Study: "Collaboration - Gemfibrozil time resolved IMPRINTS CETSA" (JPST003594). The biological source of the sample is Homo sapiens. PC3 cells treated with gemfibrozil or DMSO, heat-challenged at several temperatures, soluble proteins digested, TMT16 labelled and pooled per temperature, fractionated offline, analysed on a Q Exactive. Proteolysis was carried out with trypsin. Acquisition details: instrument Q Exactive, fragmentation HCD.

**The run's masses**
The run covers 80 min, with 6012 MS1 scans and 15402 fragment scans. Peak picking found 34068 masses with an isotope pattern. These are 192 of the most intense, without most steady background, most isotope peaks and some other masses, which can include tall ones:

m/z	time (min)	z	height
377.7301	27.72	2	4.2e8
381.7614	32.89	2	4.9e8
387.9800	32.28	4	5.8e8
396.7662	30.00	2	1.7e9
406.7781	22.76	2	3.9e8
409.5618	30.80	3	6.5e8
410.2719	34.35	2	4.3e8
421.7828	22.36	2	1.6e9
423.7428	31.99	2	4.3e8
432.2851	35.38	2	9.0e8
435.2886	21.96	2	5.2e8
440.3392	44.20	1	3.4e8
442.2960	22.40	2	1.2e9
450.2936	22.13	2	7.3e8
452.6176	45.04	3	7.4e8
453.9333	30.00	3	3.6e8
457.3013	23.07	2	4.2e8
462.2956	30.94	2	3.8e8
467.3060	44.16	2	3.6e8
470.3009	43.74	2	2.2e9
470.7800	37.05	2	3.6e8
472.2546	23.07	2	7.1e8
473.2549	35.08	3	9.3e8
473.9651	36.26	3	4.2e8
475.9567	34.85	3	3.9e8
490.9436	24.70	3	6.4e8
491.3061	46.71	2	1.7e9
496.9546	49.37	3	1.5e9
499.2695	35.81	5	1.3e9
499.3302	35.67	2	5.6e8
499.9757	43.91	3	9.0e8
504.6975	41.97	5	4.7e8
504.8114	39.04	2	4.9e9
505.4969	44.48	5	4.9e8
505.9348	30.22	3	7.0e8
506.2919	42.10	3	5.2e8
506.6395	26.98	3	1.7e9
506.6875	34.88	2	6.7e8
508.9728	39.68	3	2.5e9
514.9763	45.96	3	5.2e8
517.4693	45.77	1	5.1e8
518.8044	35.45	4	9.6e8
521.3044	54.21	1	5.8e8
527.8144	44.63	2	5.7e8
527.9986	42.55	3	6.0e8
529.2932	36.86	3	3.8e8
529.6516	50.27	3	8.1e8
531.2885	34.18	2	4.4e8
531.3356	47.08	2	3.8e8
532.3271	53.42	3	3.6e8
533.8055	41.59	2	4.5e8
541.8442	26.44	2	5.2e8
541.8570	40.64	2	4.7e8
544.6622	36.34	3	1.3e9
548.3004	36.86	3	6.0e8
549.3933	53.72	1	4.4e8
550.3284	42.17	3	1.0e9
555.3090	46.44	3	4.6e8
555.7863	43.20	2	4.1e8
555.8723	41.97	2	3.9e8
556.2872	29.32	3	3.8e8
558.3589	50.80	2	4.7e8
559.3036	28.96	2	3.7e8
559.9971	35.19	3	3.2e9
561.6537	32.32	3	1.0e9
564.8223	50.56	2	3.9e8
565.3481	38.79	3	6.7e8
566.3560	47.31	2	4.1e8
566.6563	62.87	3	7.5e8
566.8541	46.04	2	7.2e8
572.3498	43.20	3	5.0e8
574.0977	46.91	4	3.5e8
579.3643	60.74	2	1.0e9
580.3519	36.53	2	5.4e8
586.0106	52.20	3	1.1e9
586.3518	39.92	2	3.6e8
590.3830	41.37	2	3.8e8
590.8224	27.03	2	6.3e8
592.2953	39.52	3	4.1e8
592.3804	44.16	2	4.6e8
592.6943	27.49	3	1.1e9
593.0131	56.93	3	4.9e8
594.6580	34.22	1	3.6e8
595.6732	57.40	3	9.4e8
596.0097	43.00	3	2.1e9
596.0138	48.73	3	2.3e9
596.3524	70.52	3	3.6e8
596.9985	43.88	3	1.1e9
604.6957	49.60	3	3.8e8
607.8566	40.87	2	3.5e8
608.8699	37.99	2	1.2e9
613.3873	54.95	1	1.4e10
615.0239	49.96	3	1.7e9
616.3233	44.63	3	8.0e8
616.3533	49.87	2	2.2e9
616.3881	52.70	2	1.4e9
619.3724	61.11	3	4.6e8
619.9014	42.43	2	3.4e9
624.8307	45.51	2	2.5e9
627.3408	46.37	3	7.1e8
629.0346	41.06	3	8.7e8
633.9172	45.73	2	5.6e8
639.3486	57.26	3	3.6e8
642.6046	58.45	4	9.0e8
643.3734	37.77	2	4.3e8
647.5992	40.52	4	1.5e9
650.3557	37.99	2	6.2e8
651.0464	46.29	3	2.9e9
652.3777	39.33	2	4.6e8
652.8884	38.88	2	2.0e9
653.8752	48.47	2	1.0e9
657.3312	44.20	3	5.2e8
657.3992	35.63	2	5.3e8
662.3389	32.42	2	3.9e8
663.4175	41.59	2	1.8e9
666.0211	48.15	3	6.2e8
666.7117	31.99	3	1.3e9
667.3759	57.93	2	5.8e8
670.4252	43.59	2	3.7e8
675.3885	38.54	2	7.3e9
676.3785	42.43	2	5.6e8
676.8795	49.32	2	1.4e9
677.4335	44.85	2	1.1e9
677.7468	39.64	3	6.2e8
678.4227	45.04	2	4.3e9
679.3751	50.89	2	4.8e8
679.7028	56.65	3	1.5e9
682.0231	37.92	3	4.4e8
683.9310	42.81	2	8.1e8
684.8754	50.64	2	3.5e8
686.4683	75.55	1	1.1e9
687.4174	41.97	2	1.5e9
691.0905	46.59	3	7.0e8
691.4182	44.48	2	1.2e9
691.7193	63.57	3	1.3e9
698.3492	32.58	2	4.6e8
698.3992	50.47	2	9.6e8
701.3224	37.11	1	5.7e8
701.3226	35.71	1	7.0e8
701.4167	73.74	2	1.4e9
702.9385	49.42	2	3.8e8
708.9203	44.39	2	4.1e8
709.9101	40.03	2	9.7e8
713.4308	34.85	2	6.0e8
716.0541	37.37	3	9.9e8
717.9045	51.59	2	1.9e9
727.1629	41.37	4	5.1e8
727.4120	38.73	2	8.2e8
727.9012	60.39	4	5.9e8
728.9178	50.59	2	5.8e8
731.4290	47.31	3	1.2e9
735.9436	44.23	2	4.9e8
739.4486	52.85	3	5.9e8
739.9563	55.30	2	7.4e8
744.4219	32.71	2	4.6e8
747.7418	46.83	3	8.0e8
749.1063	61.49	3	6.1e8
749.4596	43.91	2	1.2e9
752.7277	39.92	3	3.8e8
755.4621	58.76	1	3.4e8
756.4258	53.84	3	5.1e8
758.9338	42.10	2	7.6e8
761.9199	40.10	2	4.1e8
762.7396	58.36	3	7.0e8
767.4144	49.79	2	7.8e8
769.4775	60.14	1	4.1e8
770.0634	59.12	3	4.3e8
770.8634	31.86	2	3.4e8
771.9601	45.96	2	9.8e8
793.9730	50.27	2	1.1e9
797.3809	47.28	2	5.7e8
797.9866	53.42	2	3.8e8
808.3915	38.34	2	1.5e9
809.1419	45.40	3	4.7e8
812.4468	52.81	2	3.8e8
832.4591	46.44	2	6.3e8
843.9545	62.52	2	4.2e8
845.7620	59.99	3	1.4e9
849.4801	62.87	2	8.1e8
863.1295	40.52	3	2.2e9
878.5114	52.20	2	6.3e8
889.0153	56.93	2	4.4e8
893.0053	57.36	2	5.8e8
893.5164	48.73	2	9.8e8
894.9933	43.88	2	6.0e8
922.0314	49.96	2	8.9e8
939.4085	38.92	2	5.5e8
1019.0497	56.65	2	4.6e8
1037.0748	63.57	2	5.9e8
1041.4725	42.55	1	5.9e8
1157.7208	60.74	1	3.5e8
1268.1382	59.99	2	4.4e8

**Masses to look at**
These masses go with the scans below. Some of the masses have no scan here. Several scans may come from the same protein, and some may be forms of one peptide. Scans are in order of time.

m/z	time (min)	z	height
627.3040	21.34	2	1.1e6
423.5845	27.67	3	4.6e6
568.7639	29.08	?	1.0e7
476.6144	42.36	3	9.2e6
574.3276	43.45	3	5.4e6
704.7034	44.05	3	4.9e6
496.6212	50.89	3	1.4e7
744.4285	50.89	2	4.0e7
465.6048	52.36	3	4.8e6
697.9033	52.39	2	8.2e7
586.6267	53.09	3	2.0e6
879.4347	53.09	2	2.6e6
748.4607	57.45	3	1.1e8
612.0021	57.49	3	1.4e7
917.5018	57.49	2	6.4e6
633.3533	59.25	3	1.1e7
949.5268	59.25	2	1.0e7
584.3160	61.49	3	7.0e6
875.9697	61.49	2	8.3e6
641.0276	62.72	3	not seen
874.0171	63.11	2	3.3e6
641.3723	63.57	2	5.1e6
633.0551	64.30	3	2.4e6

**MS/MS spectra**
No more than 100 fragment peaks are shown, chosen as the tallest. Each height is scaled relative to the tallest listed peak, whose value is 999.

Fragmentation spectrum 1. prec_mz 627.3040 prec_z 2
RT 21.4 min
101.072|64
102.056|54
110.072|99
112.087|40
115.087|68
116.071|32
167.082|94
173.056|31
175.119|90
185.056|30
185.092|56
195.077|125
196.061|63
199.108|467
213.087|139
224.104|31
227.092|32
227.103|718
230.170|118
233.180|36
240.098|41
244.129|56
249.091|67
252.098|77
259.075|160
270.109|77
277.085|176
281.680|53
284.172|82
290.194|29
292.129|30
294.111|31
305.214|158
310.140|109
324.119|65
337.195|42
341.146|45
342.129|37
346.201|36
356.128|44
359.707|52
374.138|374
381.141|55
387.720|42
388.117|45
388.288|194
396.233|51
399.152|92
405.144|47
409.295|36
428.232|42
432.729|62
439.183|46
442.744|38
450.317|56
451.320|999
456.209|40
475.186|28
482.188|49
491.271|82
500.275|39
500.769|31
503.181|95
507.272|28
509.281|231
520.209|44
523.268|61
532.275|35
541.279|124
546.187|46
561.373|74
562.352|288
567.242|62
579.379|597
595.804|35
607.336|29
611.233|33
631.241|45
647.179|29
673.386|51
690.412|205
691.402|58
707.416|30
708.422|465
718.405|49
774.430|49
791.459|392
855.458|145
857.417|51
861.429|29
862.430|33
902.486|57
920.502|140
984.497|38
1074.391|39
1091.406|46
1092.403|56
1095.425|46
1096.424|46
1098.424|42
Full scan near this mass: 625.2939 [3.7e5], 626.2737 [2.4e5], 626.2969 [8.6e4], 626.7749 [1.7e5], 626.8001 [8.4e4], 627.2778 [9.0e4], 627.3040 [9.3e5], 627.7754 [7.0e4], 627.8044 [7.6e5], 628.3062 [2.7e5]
Peaks accounted for: 101.072 imm(Q), 102.056 imm(E), 173.056 b(2), 252.098 b(3)-H2O, 270.109 b(3), 305.214 cleaved tag, 324.119 int DPE-H2O, 342.129 int DPE, 356.128 int PEM(ox)-H2O, 374.138 int PEM(ox), 381.141 b(4)-H2O, 396.233 y(4)-CH4SO²⁺, 399.152 b(4), 405.144 int M(ox)EQ, 428.232 y(4)²⁺, 451.320 y(1), 482.188 b(5)-CH4SO, 503.181 int PEM(ox)E, 509.281 y(6)-CH4SO²⁺, 532.275 y(6)-H2O²⁺, 541.279 y(6)²⁺, 546.187 b(5), 561.373 y(2)-H2O, 562.352 y(2)-NH3, 579.379 y(2), 611.233 b(6)-CH4SO, 631.241 int PEM(ox)EQ, 690.412 y(3)-H2O, 691.402 y(3)-NH3, 708.422 y(3), 791.459 y(4)-CH4SO, 855.458 y(4), 920.502 y(5)-CH4SO, 984.497 y(5)
Ranked matches:
1. GDPEM(ox)EQK(tmtpro) (confidence 99%)
Protein: Phosphoribosylformylglycinamidine synthase (PFAS, O15067)

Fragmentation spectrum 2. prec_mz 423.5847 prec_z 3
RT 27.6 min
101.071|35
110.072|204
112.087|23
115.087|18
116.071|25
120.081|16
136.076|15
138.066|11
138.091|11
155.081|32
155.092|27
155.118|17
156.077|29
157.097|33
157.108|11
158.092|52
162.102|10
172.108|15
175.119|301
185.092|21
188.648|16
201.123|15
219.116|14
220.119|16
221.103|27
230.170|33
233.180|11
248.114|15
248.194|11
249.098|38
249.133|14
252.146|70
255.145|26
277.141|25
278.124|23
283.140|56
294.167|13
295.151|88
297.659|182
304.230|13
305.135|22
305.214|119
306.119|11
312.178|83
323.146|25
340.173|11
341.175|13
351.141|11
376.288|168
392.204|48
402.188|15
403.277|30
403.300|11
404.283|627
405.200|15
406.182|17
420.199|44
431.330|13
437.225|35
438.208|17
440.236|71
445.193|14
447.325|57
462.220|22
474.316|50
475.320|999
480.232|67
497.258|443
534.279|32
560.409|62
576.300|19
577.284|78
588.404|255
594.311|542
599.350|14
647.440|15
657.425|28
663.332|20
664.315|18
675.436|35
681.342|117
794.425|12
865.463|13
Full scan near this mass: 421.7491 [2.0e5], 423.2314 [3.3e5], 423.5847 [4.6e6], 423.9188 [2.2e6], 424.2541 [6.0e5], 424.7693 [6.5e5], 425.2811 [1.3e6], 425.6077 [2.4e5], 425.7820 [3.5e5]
Peaks accounted for: 101.071 imm(Q), 110.072 imm(H), 112.087 imm(R-NH3), 155.081 int PG, 157.097 int SP-CO, 157.108 y(1)-H2O, 158.092 y(1)-NH3, 175.119 y(1), 185.092 int SP, 201.123 int LS, 249.133 y(4)²⁺, 283.140 int PGQ, 294.167 y(2)-H2O, 295.151 y(2)-NH3, 297.659 y(5)²⁺, 305.214 cleaved tag, 312.178 y(2), 323.146 int GQH, 341.175 y(6)²⁺, 376.288 a(1), 404.283 b(1), 420.199 int PGQH, 440.236 y(3), 447.325 a(2), 475.320 b(2), 480.232 y(4)-NH3, 497.258 y(4), 560.409 a(3), 577.284 y(5)-NH3, 588.404 b(3), 594.311 y(5), 647.440 a(4), 657.425 b(4)-H2O, 663.332 y(6)-H2O, 664.315 y(6)-NH3, 675.436 b(4), 681.342 y(6), 794.425 y(7), 865.463 y(8)
Ranked matches:
1. (tmtpro)-VALSPGQHR (confidence 99%)
Protein: Phosphoribosylformylglycinamidine synthase (PFAS, O15067)

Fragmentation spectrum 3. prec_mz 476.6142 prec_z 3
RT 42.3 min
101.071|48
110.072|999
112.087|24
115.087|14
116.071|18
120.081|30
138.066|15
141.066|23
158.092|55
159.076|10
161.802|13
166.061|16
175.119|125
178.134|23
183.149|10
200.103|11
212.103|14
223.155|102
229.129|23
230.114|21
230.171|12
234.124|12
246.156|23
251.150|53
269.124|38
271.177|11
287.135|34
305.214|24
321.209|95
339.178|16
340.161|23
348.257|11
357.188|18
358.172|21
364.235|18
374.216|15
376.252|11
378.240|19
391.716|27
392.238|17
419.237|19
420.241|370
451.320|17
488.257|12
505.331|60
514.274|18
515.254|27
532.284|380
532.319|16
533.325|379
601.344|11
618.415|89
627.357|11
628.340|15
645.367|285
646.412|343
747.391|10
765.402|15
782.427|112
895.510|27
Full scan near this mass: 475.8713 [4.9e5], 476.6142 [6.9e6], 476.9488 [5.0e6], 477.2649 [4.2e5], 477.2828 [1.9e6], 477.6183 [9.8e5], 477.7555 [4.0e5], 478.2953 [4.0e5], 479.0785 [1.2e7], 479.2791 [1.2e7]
Peaks accounted for: 101.071 imm(Q), 110.072 imm(H), 112.087 imm(R-NH3), 141.066 int GT-H2O, 158.092 y(1)-NH3, 159.076 int GT, 175.119 y(1), 200.103 int QA, 212.103 int TQ-H2O, 223.155 int LH-CO, 229.129 y(2)-NH3, 230.114 int TQ, 246.156 y(2), 251.150 int LH, 269.124 int GTQ-H2O, 287.135 int GTQ, 305.214 cleaved tag, 357.188 y(3)-NH3, 358.172 int GTQA, 364.235 int LLH, 374.216 y(3), 391.716 y(7)²⁺, 392.238 b(4)²⁺, 420.241 b(1), 505.331 a(2), 514.274 y(5)-H2O, 515.254 y(5)-NH3, 532.284 y(5), 533.325 b(2), 618.415 a(3), 627.357 b(9)²⁺, 628.340 y(6)-NH3, 645.367 y(6), 646.412 b(3), 765.402 y(7)-NH3, 782.427 y(7), 895.510 y(8)
Ranked matches:
1. (tmtpro)-DLLHIGTQAR (confidence 99%)
Protein: 5-oxoprolinase (OPLAH, O14841)

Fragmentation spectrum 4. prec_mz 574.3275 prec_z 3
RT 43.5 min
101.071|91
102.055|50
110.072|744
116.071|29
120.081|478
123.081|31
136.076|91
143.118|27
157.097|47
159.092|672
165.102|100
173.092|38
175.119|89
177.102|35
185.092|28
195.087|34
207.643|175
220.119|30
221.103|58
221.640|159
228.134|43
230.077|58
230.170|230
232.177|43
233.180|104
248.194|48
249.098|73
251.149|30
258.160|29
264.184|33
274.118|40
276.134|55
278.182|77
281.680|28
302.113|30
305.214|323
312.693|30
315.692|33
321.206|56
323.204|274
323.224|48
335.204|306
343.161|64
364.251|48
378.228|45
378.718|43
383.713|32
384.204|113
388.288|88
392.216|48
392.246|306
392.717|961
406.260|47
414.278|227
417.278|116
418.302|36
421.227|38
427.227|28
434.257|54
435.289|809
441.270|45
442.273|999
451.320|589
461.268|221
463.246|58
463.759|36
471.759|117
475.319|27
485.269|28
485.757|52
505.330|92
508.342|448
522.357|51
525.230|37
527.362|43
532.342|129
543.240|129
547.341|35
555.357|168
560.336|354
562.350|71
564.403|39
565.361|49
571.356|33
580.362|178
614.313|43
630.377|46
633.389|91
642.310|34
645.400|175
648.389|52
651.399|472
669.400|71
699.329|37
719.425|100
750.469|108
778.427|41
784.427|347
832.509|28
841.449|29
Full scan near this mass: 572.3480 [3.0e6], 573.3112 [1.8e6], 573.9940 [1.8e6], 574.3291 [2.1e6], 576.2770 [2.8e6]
Peaks accounted for: 102.055 imm(E), 110.072 imm(H), 159.092 imm(W), 221.640 b(1)²⁺, 228.134 int IN, 230.077 int ND, 274.118 int DW-CO, 278.182 b(2)²⁺, 281.680 y(2)-H2O²⁺, 302.113 int DW, 305.214 cleaved tag, 335.204 b(3)²⁺, 343.161 int IND, 383.713 b(4)-H2O²⁺, 384.204 b(4)-NH3²⁺, 392.717 b(4)²⁺, 414.278 a(1), 442.273 b(1), 451.320 y(1), 485.757 b(5)²⁺, 527.362 a(2), 555.357 b(2), 562.350 y(2)-H2O, 580.362 y(2), 633.389 y(3)-H2O, 651.399 y(3), 669.400 b(3), 750.469 y(4), 784.427 b(4)
Ranked matches:
1. (tmtpro)-HINDWVAEK(tmtpro) at M+1 (confidence 99%)
Protein: Serpin B8 (SERPINB8, P50452)

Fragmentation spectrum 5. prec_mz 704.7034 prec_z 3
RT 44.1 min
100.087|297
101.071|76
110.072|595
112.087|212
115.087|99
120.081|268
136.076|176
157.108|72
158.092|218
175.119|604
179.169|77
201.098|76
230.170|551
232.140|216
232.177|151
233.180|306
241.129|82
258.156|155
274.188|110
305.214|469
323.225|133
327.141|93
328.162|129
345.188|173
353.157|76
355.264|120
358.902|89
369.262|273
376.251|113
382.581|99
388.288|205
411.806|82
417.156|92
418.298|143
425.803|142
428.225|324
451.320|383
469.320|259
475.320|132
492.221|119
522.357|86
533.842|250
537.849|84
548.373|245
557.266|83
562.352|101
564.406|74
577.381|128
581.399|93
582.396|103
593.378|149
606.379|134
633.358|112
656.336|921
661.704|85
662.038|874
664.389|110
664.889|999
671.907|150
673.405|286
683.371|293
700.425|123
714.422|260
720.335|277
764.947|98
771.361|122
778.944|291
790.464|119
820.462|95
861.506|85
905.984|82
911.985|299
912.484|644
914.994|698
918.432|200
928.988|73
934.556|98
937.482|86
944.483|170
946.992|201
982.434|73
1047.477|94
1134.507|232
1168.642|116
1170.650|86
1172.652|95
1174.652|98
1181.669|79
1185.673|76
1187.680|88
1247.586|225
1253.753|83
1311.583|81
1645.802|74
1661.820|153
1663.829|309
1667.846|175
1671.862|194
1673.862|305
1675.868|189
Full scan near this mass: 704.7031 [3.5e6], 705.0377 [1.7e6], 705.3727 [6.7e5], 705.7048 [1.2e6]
Peaks accounted for: 112.087 imm(R-NH3), 120.081 imm(F), 157.108 y(1)-H2O, 158.092 y(1)-NH3, 175.119 y(1), 258.156 y(2)-CH4SO, 305.214 cleaved tag, 345.188 y(3)-CH4SO, 369.262 b(1)²⁺, 425.803 b(2)²⁺, 469.320 b(3)²⁺, 492.221 y(4)-CH4SO, 533.842 b(4)²⁺, 664.889 b(6)²⁺, 683.371 prec-CH4SO³⁺, 714.422 b(7)²⁺, 720.335 y(6)-CH4SO, 778.944 b(8)²⁺, 982.434 y(8)-CH4SO, 1311.583 y(11)-CH4SO
Ranked matches:
1. (tmtpro)-K(tmtpro)LSEFDVEM(ox)SM(ox)R (confidence 75%)
Protein: Thimet oligopeptidase (THOP1, P52888), if the peptide is right

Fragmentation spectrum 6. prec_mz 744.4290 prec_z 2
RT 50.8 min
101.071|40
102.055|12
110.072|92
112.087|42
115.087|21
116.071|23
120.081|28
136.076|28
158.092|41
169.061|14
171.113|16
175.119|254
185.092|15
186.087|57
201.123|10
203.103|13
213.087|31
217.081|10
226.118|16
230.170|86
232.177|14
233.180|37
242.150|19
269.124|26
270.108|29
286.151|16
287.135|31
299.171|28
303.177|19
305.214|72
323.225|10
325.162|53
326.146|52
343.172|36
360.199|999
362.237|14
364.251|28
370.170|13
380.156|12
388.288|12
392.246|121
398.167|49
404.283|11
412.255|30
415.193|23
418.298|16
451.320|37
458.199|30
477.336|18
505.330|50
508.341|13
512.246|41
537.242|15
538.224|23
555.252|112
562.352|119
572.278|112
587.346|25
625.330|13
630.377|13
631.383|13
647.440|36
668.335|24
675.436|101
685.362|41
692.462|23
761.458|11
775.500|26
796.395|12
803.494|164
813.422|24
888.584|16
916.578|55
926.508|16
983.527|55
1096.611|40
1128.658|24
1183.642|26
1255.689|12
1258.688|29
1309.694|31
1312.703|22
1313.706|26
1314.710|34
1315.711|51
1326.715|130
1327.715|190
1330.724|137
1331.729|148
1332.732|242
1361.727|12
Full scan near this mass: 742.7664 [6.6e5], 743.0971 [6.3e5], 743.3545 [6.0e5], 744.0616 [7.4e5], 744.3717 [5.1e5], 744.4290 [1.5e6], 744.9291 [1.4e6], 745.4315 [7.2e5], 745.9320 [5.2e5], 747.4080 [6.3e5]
Peaks accounted for: 101.071 imm(Q), 112.087 imm(R-NH3), 158.092 y(1)-NH3, 171.113 int LG, 175.119 y(1), 185.092 int PD-CO, 186.087 int GQ, 213.087 int PD, 242.150 int LQ, 270.108 int PDG, 286.151 y(2)-NH3, 299.171 int GLQ, 303.177 y(2), 305.214 cleaved tag, 343.172 y(3)-NH3, 360.199 y(3), 364.251 a(1), 392.246 b(1), 398.167 int PDGQ, 412.255 int LGLQ, 458.199 y(4)-NH3, 477.336 a(2), 505.330 b(2), 555.252 y(5)-NH3, 562.352 b(3), 572.278 y(5), 647.440 a(4), 668.335 y(6)-NH3, 675.436 b(4), 685.362 y(6), 775.500 a(5), 796.395 y(7)-NH3, 803.494 b(5), 813.422 y(7), 888.584 a(6), 916.578 b(6), 926.508 y(8), 983.527 y(9), 1096.611 y(10), 1128.658 b(8)
Ranked matches:
1. (tmtpro)-SLGLQLPDGQR (confidence 99%)
Protein: Phosphoribosylformylglycinamidine synthase (PFAS, O15067)

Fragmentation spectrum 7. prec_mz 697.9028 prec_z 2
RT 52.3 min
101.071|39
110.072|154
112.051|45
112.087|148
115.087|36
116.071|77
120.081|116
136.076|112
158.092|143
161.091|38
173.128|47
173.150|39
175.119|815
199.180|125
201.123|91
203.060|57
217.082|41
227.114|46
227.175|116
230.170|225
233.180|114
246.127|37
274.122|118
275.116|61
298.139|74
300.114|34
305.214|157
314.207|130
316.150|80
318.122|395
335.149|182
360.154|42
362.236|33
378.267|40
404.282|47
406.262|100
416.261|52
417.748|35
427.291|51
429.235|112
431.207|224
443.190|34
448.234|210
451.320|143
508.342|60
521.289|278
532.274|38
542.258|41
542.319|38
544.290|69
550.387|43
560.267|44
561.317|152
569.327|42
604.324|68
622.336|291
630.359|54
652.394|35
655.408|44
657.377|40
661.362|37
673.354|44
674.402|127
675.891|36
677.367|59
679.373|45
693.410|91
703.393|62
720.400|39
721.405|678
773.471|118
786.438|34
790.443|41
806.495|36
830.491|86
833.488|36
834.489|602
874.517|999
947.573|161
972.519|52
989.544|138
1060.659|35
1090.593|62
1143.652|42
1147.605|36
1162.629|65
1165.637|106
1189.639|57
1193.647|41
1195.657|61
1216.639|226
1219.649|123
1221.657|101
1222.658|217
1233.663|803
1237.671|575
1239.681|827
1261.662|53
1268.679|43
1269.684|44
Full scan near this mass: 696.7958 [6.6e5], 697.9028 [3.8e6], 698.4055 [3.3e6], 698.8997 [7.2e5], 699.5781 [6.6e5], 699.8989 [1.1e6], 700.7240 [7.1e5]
Peaks accounted for: 112.087 imm(R-NH3), 158.092 y(1)-NH3, 173.128 int TV-CO, 175.119 y(1), 199.180 int LI-CO, 201.123 int TV, 217.082 int DT, 227.175 int LI, 246.127 int LC(cam)-CO, 274.122 int LC(cam), 298.139 int DTV-H2O, 305.214 cleaved tag, 314.207 int TVL, 316.150 int DTV, 318.122 y(2)-NH3, 335.149 y(2), 378.267 a(1), 406.262 b(1), 427.291 int TVLI, 429.235 int DTVL, 431.207 y(3)-NH3, 448.234 y(3), 521.289 b(2), 544.290 y(4)-NH3, 561.317 y(4), 604.324 b(3)-H2O, 622.336 b(3), 657.377 y(5)-NH3, 674.402 y(5), 693.410 a(4), 703.393 b(4)-H2O, 721.405 b(4), 773.471 y(6), 806.495 a(5), 834.489 b(5), 874.517 y(7), 947.573 b(6), 972.519 y(8)-NH3, 989.544 y(8), 1060.659 b(7)
Ranked matches:
1. (tmtpro)-TDTVLILC(cam)R (confidence 99%)
Protein: Calcyclin-binding protein (CACYBP, Q9HB71)

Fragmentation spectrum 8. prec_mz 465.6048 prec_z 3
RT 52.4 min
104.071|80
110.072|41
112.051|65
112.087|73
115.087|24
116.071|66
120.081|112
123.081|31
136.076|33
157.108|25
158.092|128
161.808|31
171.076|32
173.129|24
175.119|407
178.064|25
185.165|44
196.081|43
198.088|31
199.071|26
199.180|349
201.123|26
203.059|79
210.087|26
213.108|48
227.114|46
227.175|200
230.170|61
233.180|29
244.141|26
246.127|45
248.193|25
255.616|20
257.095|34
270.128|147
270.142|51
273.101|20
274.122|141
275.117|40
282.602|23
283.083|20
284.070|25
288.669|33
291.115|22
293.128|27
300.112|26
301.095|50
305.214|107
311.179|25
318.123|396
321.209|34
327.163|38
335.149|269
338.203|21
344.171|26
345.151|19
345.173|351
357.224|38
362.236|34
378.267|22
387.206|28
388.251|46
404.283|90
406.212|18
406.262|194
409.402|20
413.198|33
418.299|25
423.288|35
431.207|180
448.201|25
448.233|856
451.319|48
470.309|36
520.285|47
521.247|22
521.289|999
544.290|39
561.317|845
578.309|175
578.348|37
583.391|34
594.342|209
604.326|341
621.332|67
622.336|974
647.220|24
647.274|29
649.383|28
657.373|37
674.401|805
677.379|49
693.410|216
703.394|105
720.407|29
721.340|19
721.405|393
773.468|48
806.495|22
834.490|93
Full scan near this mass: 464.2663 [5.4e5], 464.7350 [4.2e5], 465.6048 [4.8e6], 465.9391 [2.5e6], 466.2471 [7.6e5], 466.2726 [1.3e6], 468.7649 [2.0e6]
Same neutral mass as scan 7, in a different charge state and at about the same time. Shared peaks include scan 7's b(4), b(5), y(1), y(2), y(3), y(4), y(5) and y(6).
Peaks accounted for: 112.087 imm(R-NH3), 157.108 y(1)-H2O, 158.092 y(1)-NH3, 173.129 int TV-CO, 175.119 y(1), 199.180 int LI-CO, 201.123 int TV, 227.175 int LI, 246.127 int LC(cam)-CO, 274.122 int LC(cam), 305.214 cleaved tag, 318.123 y(2)-NH3, 335.149 y(2), 378.267 a(1), 387.206 int ILC(cam), 406.262 b(1), 431.207 y(3)-NH3, 448.233 y(3), 521.289 b(2), 544.290 y(4)-NH3, 561.317 y(4), 594.342 a(3), 604.326 b(3)-H2O, 622.336 b(3), 657.373 y(5)-NH3, 674.401 y(5), 693.410 a(4), 703.394 b(4)-H2O, 721.405 b(4), 773.468 y(6), 806.495 a(5), 834.490 b(5)
Ranked matches:
1. (tmtpro)-TDTVLILC(cam)R (confidence 99%)
Protein: Calcyclin-binding protein (CACYBP, Q9HB71)

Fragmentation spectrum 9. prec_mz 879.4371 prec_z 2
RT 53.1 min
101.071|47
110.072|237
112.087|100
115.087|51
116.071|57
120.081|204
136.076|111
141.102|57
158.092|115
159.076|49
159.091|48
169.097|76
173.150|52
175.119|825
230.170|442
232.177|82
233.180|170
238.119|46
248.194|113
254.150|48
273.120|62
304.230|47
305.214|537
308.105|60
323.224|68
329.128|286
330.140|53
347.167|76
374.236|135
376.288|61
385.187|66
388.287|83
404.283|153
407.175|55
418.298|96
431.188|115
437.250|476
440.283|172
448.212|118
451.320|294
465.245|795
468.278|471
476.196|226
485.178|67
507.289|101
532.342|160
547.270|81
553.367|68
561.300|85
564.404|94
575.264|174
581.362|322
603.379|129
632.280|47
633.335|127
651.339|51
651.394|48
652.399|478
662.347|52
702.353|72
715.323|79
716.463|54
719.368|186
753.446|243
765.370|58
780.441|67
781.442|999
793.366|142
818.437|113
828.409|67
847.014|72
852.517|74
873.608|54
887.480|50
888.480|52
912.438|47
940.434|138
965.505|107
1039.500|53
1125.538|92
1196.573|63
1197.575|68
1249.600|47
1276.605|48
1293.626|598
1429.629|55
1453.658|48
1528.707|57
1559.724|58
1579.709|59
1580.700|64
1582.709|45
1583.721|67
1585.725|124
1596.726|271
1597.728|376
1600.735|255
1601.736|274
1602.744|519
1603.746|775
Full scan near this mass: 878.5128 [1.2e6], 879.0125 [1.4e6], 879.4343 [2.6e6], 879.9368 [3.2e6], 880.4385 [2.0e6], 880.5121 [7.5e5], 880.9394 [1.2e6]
Peaks accounted for: 112.087 imm(R-NH3), 120.081 imm(F), 158.092 y(1)-NH3, 175.119 y(1), 273.120 y(2)-NH3, 305.214 cleaved tag, 329.128 int PAC(cam), 330.140 y(3)-NH3, 347.167 y(3), 407.175 int C(cam)FV, 431.188 y(4)-NH3, 437.250 a(1), 448.212 y(4), 465.245 b(1), 476.196 int PAC(cam)F, 561.300 y(5), 575.264 int PAC(cam)FV, 633.335 b(3), 662.347 y(6), 719.368 y(7), 765.370 a(4), 793.366 b(4), 818.437 y(8), 912.438 a(5), 940.434 b(5), 965.505 y(9), 1039.500 b(6), 1125.538 y(10), 1196.573 y(11), 1197.575 b(8), 1276.605 y(12)-NH3, 1293.626 y(12)
Ranked matches:
1. (tmtpro)-C(cam)PAC(cam)FVGTITGDR (confidence 99%)
Protein: Phosphoribosylformylglycinamidine synthase (PFAS, O15067)

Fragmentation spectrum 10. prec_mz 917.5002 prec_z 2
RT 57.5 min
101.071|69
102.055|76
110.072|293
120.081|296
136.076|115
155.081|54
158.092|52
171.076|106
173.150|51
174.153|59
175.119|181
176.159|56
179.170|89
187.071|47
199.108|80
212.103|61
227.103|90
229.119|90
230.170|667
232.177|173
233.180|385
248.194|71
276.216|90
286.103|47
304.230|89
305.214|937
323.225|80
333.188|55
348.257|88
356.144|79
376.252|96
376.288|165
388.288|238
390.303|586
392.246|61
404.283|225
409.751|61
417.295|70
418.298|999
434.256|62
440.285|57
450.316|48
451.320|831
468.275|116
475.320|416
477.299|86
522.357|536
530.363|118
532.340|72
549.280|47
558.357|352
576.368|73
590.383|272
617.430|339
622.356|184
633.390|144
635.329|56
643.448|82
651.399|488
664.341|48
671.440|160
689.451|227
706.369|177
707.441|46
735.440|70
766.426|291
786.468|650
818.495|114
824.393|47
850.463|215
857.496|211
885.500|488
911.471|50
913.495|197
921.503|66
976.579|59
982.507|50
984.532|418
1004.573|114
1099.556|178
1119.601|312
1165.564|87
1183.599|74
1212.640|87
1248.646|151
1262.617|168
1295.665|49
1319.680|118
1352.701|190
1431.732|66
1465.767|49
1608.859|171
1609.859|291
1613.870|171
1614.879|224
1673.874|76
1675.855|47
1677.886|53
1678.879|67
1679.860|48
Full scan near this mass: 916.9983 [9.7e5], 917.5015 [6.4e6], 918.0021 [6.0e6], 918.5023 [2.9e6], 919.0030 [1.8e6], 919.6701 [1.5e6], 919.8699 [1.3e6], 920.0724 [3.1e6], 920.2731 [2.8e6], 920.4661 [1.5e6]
Peaks accounted for: 102.055 imm(E), 120.081 imm(F), 305.214 cleaved tag, 390.303 a(1), 418.298 b(1), 451.320 y(1), 475.320 b(2), 522.357 y(2), 558.357 b(3)-CH4SO, 622.356 b(3), 633.390 y(3)-H2O, 651.399 y(3), 671.440 b(4)-CH4SO, 707.441 a(4), 735.440 b(4), 766.426 y(4), 786.468 b(5)-CH4SO, 850.463 b(5), 885.500 prec-CH4SO²⁺, 913.495 y(5), 921.503 b(6), 984.532 y(6), 1004.573 b(7)-CH4SO, 1099.556 y(7), 1119.601 b(8)-CH4SO, 1183.599 b(8), 1212.640 y(8), 1248.646 b(9)-CH4SO, 1319.680 b(10)-CH4SO, 1352.701 y(10)-CH4SO
Ranked matches:
1. (tmtpro)-LGM(ox)IDAFDEAK(tmtpro) (confidence 99%)
Protein: Serpin B8 (SERPINB8, P50452)

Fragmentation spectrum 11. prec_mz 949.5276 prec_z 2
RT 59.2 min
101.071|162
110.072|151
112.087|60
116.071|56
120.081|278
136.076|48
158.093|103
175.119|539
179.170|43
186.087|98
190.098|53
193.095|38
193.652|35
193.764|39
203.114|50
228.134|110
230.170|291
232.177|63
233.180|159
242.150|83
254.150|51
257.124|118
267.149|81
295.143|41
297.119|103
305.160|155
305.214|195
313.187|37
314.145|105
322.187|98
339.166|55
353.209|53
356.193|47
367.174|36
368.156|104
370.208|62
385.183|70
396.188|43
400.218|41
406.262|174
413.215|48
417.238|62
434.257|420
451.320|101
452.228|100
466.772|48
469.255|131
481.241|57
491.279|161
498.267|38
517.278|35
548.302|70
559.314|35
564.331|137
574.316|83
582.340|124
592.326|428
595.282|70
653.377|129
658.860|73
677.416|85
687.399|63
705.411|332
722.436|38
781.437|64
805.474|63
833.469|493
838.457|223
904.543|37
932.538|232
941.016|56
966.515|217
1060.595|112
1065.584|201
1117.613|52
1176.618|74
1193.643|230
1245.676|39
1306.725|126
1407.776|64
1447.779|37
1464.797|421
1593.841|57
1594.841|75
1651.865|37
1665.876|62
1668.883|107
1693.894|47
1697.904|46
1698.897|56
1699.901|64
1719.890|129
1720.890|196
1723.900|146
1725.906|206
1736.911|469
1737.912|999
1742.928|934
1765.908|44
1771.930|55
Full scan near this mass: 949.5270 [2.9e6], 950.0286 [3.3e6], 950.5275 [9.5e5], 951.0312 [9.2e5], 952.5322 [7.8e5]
Peaks accounted for: 101.071 imm(Q), 112.087 imm(R-NH3), 120.081 imm(F), 158.093 y(1)-NH3, 175.119 y(1), 186.087 int QG, 228.134 int QV, 242.150 int IQ, 257.124 int GQA, 267.149 int FF-CO, 295.143 int FF, 305.160 y(2)-NH3, 305.214 cleaved tag, 313.187 int QAL, 314.145 int QGQ, 322.187 y(2), 356.193 int QVQ, 370.208 int GQAL, 385.183 int QGQA, 400.218 int GTIQ, 406.262 a(1), 413.215 int QVQG, 434.257 b(1), 452.228 y(3)-NH3, 469.255 y(3), 491.279 b(2), 564.331 a(3), 574.316 b(3)-H2O, 582.340 y(4), 592.326 b(3), 653.377 y(5), 677.416 a(4), 687.399 b(4)-H2O, 705.411 b(4), 781.437 y(6), 805.474 a(5), 833.469 b(5), 838.457 y(7), 904.543 a(6), 932.538 b(6), 941.016 prec-NH3²⁺, 966.515 y(8), 1060.595 b(7), 1065.584 y(9), 1117.613 b(8), 1176.618 y(10)-NH3, 1193.643 y(10), 1245.676 b(9), 1306.725 y(11), 1407.776 y(12), 1447.779 y(13)-NH3, 1464.797 y(13)
Ranked matches:
1. (tmtpro)-EGTIQVQGQALFFR (confidence 99%)
Protein: Putative protein-lysine deacylase ABHD14B (ABHD14B, Q96IU4)

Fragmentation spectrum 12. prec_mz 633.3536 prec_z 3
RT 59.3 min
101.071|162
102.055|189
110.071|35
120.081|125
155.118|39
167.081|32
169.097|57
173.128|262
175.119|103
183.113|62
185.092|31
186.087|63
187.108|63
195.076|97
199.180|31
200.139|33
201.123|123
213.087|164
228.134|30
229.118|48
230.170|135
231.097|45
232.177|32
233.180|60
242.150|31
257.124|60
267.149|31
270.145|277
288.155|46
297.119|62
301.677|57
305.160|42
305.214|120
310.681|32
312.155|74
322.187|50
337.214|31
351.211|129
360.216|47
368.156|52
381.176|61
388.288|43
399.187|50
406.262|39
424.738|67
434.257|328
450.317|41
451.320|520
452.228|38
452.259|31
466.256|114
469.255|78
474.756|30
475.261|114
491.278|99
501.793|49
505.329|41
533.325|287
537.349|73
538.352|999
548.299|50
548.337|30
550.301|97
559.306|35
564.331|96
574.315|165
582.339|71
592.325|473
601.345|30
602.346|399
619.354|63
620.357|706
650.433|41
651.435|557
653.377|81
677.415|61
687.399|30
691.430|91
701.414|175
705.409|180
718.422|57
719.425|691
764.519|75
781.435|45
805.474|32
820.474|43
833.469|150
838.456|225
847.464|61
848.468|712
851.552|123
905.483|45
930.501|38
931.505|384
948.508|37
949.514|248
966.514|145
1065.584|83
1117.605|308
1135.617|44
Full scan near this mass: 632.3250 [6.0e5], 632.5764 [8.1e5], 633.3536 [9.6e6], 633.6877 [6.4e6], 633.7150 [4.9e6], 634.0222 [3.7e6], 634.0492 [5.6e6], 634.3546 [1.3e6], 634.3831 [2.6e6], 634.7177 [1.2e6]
The same neutral mass as scan 11, in a different charge state and at about the same time. Recurring here: scan 11's y(2), y(3), y(4), y(5), y(6), y(7), y(8) and y(9).
Peaks accounted for: 101.071 imm(Q), 102.055 imm(E), 120.081 imm(F), 175.119 y(1), 257.124 int GQA, 305.160 y(2)-NH3, 305.214 cleaved tag, 322.187 y(2), 406.262 a(1), 434.257 b(1), 452.228 y(3)-NH3, 469.255 y(3), 491.278 b(2), 564.331 a(3), 574.315 b(3)-H2O, 582.339 y(4), 592.325 b(3), 653.377 y(5), 677.415 a(4), 687.399 b(4)-H2O, 705.409 b(4), 781.435 y(6), 805.474 a(5), 833.469 b(5), 838.456 y(7), 966.514 y(8), 1065.584 y(9)
Ranked matches:
1. (tmtpro)-EGTIQVQGQALFFR (confidence 99%)
Protein: Putative protein-lysine deacylase ABHD14B (ABHD14B, Q96IU4)
Likely interfering peptide: (tmtpro)-EVSVETVSILSK(tmtpro), 3+, precursor 633.71. Ions: 451.320 y(1), 533.325 b(2), 538.352 y(2), 620.357 b(3), 651.435 y(3), 719.425 b(4), 764.519 y(4), 848.468 b(5), 851.552 y(5), 949.514 b(6), 1135.617 b(8)

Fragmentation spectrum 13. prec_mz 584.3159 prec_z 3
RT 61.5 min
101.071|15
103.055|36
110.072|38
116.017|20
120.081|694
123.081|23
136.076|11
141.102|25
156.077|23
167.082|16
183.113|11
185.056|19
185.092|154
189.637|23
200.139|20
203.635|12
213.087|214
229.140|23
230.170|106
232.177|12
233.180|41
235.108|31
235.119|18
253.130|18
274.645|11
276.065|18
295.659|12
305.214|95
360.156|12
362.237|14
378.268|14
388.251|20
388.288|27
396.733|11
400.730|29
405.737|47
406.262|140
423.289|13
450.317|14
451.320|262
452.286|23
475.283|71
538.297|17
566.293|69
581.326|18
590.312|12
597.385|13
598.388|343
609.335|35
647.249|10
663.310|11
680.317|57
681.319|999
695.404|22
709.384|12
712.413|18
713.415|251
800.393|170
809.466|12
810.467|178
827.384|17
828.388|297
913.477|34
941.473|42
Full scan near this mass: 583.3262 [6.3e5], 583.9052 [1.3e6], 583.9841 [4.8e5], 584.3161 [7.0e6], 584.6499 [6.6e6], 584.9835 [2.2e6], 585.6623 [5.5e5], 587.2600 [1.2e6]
Peaks accounted for: 120.081 imm(F), 185.092 int PD-CO, 213.087 int PD, 276.065 int C(cam)D, 305.214 cleaved tag, 360.156 int PDF, 378.268 a(1), 396.733 y(4)-H2O²⁺, 405.737 y(4)²⁺, 406.262 b(1), 451.320 y(1), 538.297 a(2), 566.293 b(2), 598.388 y(2), 663.310 b(3)-H2O, 681.319 b(3), 695.404 y(3)-H2O, 713.415 y(3), 800.393 a(4), 810.467 y(4), 828.388 b(4), 913.477 a(5), 941.473 b(5)
Ranked matches:
1. (tmtpro)-TC(cam)DFLPDFK(tmtpro) (confidence 99%)
Protein: Serpin B8 (SERPINB8, P50452)

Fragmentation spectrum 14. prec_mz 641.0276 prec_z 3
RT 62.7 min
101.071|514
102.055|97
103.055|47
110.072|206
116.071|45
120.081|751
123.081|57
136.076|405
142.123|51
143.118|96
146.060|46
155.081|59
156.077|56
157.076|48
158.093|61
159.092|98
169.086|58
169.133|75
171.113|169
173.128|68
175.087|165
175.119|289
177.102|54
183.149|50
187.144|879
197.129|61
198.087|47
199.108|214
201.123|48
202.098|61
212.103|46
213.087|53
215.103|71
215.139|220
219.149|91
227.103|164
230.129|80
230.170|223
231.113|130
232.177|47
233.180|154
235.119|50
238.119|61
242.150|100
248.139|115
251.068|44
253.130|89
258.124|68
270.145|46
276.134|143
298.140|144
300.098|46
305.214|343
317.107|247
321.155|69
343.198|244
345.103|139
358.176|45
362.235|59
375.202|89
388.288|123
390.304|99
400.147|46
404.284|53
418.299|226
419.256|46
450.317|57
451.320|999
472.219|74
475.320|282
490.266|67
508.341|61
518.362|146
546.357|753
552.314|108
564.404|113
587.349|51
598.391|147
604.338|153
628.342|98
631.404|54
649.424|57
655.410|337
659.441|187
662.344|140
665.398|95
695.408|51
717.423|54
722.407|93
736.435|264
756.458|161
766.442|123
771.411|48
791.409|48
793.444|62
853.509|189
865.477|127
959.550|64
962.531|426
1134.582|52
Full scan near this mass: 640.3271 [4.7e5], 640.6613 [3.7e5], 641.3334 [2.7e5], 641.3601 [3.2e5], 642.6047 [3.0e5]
Peaks accounted for: 101.071 imm(Q), 102.055 imm(E), 136.076 imm(Y), 158.093 y(1)-NH3, 175.119 y(1), 242.150 int GAL, 298.140 int PEA, 305.214 cleaved tag, 321.155 y(2)-NH3, 390.304 a(1), 418.299 b(1), 475.320 b(2), 518.362 a(3), 546.357 b(3), 552.314 y(4), 659.441 b(4), 665.398 y(5), 736.435 y(6), 865.477 y(7), 959.550 b(7), 962.531 y(8), 1134.582 y(10)
Ranked matches:
1. (tmtpro)-LGALQGDPEALTLYR (confidence 99%)
Protein: Vacuolar protein sorting-associated protein 18 homolog (VPS18, Q9P253)

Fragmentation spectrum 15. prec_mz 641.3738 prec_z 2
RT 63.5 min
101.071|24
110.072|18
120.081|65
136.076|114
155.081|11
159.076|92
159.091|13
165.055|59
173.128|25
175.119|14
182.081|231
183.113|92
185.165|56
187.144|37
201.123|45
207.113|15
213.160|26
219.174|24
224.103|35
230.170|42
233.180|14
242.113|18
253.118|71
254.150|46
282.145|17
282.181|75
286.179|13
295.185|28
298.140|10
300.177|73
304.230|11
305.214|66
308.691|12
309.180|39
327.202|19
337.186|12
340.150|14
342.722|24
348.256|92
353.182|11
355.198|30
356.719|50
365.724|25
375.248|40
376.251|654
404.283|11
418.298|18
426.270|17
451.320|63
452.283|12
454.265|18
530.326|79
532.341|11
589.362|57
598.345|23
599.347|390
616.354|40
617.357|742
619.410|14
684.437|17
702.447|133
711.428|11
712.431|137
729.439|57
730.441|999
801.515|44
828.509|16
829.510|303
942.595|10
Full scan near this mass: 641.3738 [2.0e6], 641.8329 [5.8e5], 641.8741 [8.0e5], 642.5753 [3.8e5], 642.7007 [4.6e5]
Peaks accounted for: 136.076 imm(Y), 155.081 int PG, 159.076 int SA, 173.128 int SL-CO, 182.081 y(1), 183.113 int SL-H2O, 185.165 int LV-CO, 201.123 int SL, 213.160 int LV, 224.103 int PGS-H2O, 242.113 int PGS, 253.118 y(2), 305.214 cleaved tag, 340.150 y(3), 348.256 a(1), 355.198 int PGSL, 376.251 b(1), 454.265 int PGSLV, 530.326 b(3), 589.362 a(4), 599.347 b(4)-H2O, 617.357 b(4), 702.447 a(5), 712.431 b(5)-H2O, 730.441 b(5), 801.515 a(6), 829.510 b(6), 942.595 b(7)
Ranked matches:
1. (tmtpro)-APGSLVISAY (confidence 99%)
Protein: Phosphoribosylformylglycinamidine synthase (PFAS, O15067)

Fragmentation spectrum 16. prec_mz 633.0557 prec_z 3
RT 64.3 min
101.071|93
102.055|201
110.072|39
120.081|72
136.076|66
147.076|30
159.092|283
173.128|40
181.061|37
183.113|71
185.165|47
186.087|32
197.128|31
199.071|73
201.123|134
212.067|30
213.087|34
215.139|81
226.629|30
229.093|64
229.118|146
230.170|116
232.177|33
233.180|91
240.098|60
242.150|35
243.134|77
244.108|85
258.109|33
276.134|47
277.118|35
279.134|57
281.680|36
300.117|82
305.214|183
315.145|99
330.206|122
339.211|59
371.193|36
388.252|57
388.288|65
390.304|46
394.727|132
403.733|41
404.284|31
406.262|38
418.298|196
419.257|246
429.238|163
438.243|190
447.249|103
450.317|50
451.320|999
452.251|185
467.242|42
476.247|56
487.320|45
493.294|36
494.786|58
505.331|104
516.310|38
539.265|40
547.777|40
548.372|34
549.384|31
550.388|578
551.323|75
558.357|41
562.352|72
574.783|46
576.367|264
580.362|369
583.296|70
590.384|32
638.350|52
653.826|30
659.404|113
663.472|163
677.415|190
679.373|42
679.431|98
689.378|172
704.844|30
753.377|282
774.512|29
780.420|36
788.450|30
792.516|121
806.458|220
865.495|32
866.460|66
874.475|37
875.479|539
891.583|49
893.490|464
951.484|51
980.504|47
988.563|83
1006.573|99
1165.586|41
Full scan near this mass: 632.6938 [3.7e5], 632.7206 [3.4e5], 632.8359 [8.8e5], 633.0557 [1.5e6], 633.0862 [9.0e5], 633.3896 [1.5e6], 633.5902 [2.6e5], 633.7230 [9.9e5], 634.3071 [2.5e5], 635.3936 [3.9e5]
Peaks accounted for: 102.055 imm(E), 173.128 int SI-CO, 183.113 int SI-H2O, 201.123 int SI, 215.139 int EI-CO, 229.118 int VE, 243.134 int EI, 305.214 cleaved tag, 388.252 y(4)-NH3²⁺, 390.304 a(1), 418.298 b(1), 451.320 y(1), 487.320 b(2)-H2O, 505.331 b(2), 548.372 a(3), 550.388 y(2), 558.357 b(3)-H2O, 576.367 b(3), 659.404 b(4)-H2O, 663.472 y(3), 677.415 b(4), 774.512 y(4)-H2O, 788.450 b(5)-H2O, 792.516 y(4), 806.458 b(5), 865.495 a(6), 875.479 b(6)-H2O, 891.583 y(5), 893.490 b(6), 988.563 b(7)-H2O, 1006.573 b(7)
Ranked matches:
1. (tmtpro)-LSATESIVEIVK(tmtpro) (confidence 99%)
Protein: Eukaryotic translation initiation factor 4 gamma 3 (EIF4G3, O43432)

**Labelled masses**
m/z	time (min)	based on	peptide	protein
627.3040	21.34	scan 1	GDPEM(ox)EQK(tmtpro)	PFAS
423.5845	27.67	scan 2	(tmtpro)-VALSPGQHR	PFAS
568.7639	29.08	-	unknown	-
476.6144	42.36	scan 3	(tmtpro)-DLLHIGTQAR	OPLAH
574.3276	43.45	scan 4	(tmtpro)-HINDWVAEK(tmtpro) at M+1	SERPINB8
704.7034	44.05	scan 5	(tmtpro)-K(tmtpro)LSEFDVEM(ox)SM(ox)R (uncertain)	THOP1, if the peptide is right
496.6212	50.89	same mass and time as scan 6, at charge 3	(tmtpro)-SLGLQLPDGQR	PFAS
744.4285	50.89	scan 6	(tmtpro)-SLGLQLPDGQR	PFAS
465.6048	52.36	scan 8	(tmtpro)-TDTVLILC(cam)R	CACYBP
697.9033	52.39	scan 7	(tmtpro)-TDTVLILC(cam)R	CACYBP
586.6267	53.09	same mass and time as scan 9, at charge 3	(tmtpro)-C(cam)PAC(cam)FVGTITGDR	PFAS
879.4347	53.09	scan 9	(tmtpro)-C(cam)PAC(cam)FVGTITGDR	PFAS
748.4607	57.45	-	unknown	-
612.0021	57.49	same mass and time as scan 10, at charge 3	(tmtpro)-LGM(ox)IDAFDEAK(tmtpro)	SERPINB8
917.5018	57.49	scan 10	(tmtpro)-LGM(ox)IDAFDEAK(tmtpro)	SERPINB8
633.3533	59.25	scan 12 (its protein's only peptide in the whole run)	(tmtpro)-EGTIQVQGQALFFR	ABHD14B (rests on one peptide)
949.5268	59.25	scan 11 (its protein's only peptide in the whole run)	(tmtpro)-EGTIQVQGQALFFR	ABHD14B (rests on one peptide)
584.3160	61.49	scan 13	(tmtpro)-TC(cam)DFLPDFK(tmtpro)	SERPINB8
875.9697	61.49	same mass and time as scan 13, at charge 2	(tmtpro)-TC(cam)DFLPDFK(tmtpro)	SERPINB8
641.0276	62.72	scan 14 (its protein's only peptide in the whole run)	(tmtpro)-LGALQGDPEALTLYR	VPS18 (rests on one peptide)
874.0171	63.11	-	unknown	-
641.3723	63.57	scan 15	(tmtpro)-APGSLVISAY	PFAS
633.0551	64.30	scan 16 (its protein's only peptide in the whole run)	(tmtpro)-LSATESIVEIVK(tmtpro)	EIF4G3 (rests on one peptide)

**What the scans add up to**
- Scans 1, 2, 6, 9 and 15: 5 peptides of Phosphoribosylformylglycinamidine synthase (PFAS, O15067). These scans cover residues 407-417, 487-494, 584-596, 819-828 and 854-862 of its 1338 residues.
- Scans 4, 10 and 13: 3 peptides of Serpin B8 (SERPINB8, P50452). These scans cover residues 97-105, 131-139 and 286-296 of its 374 residues.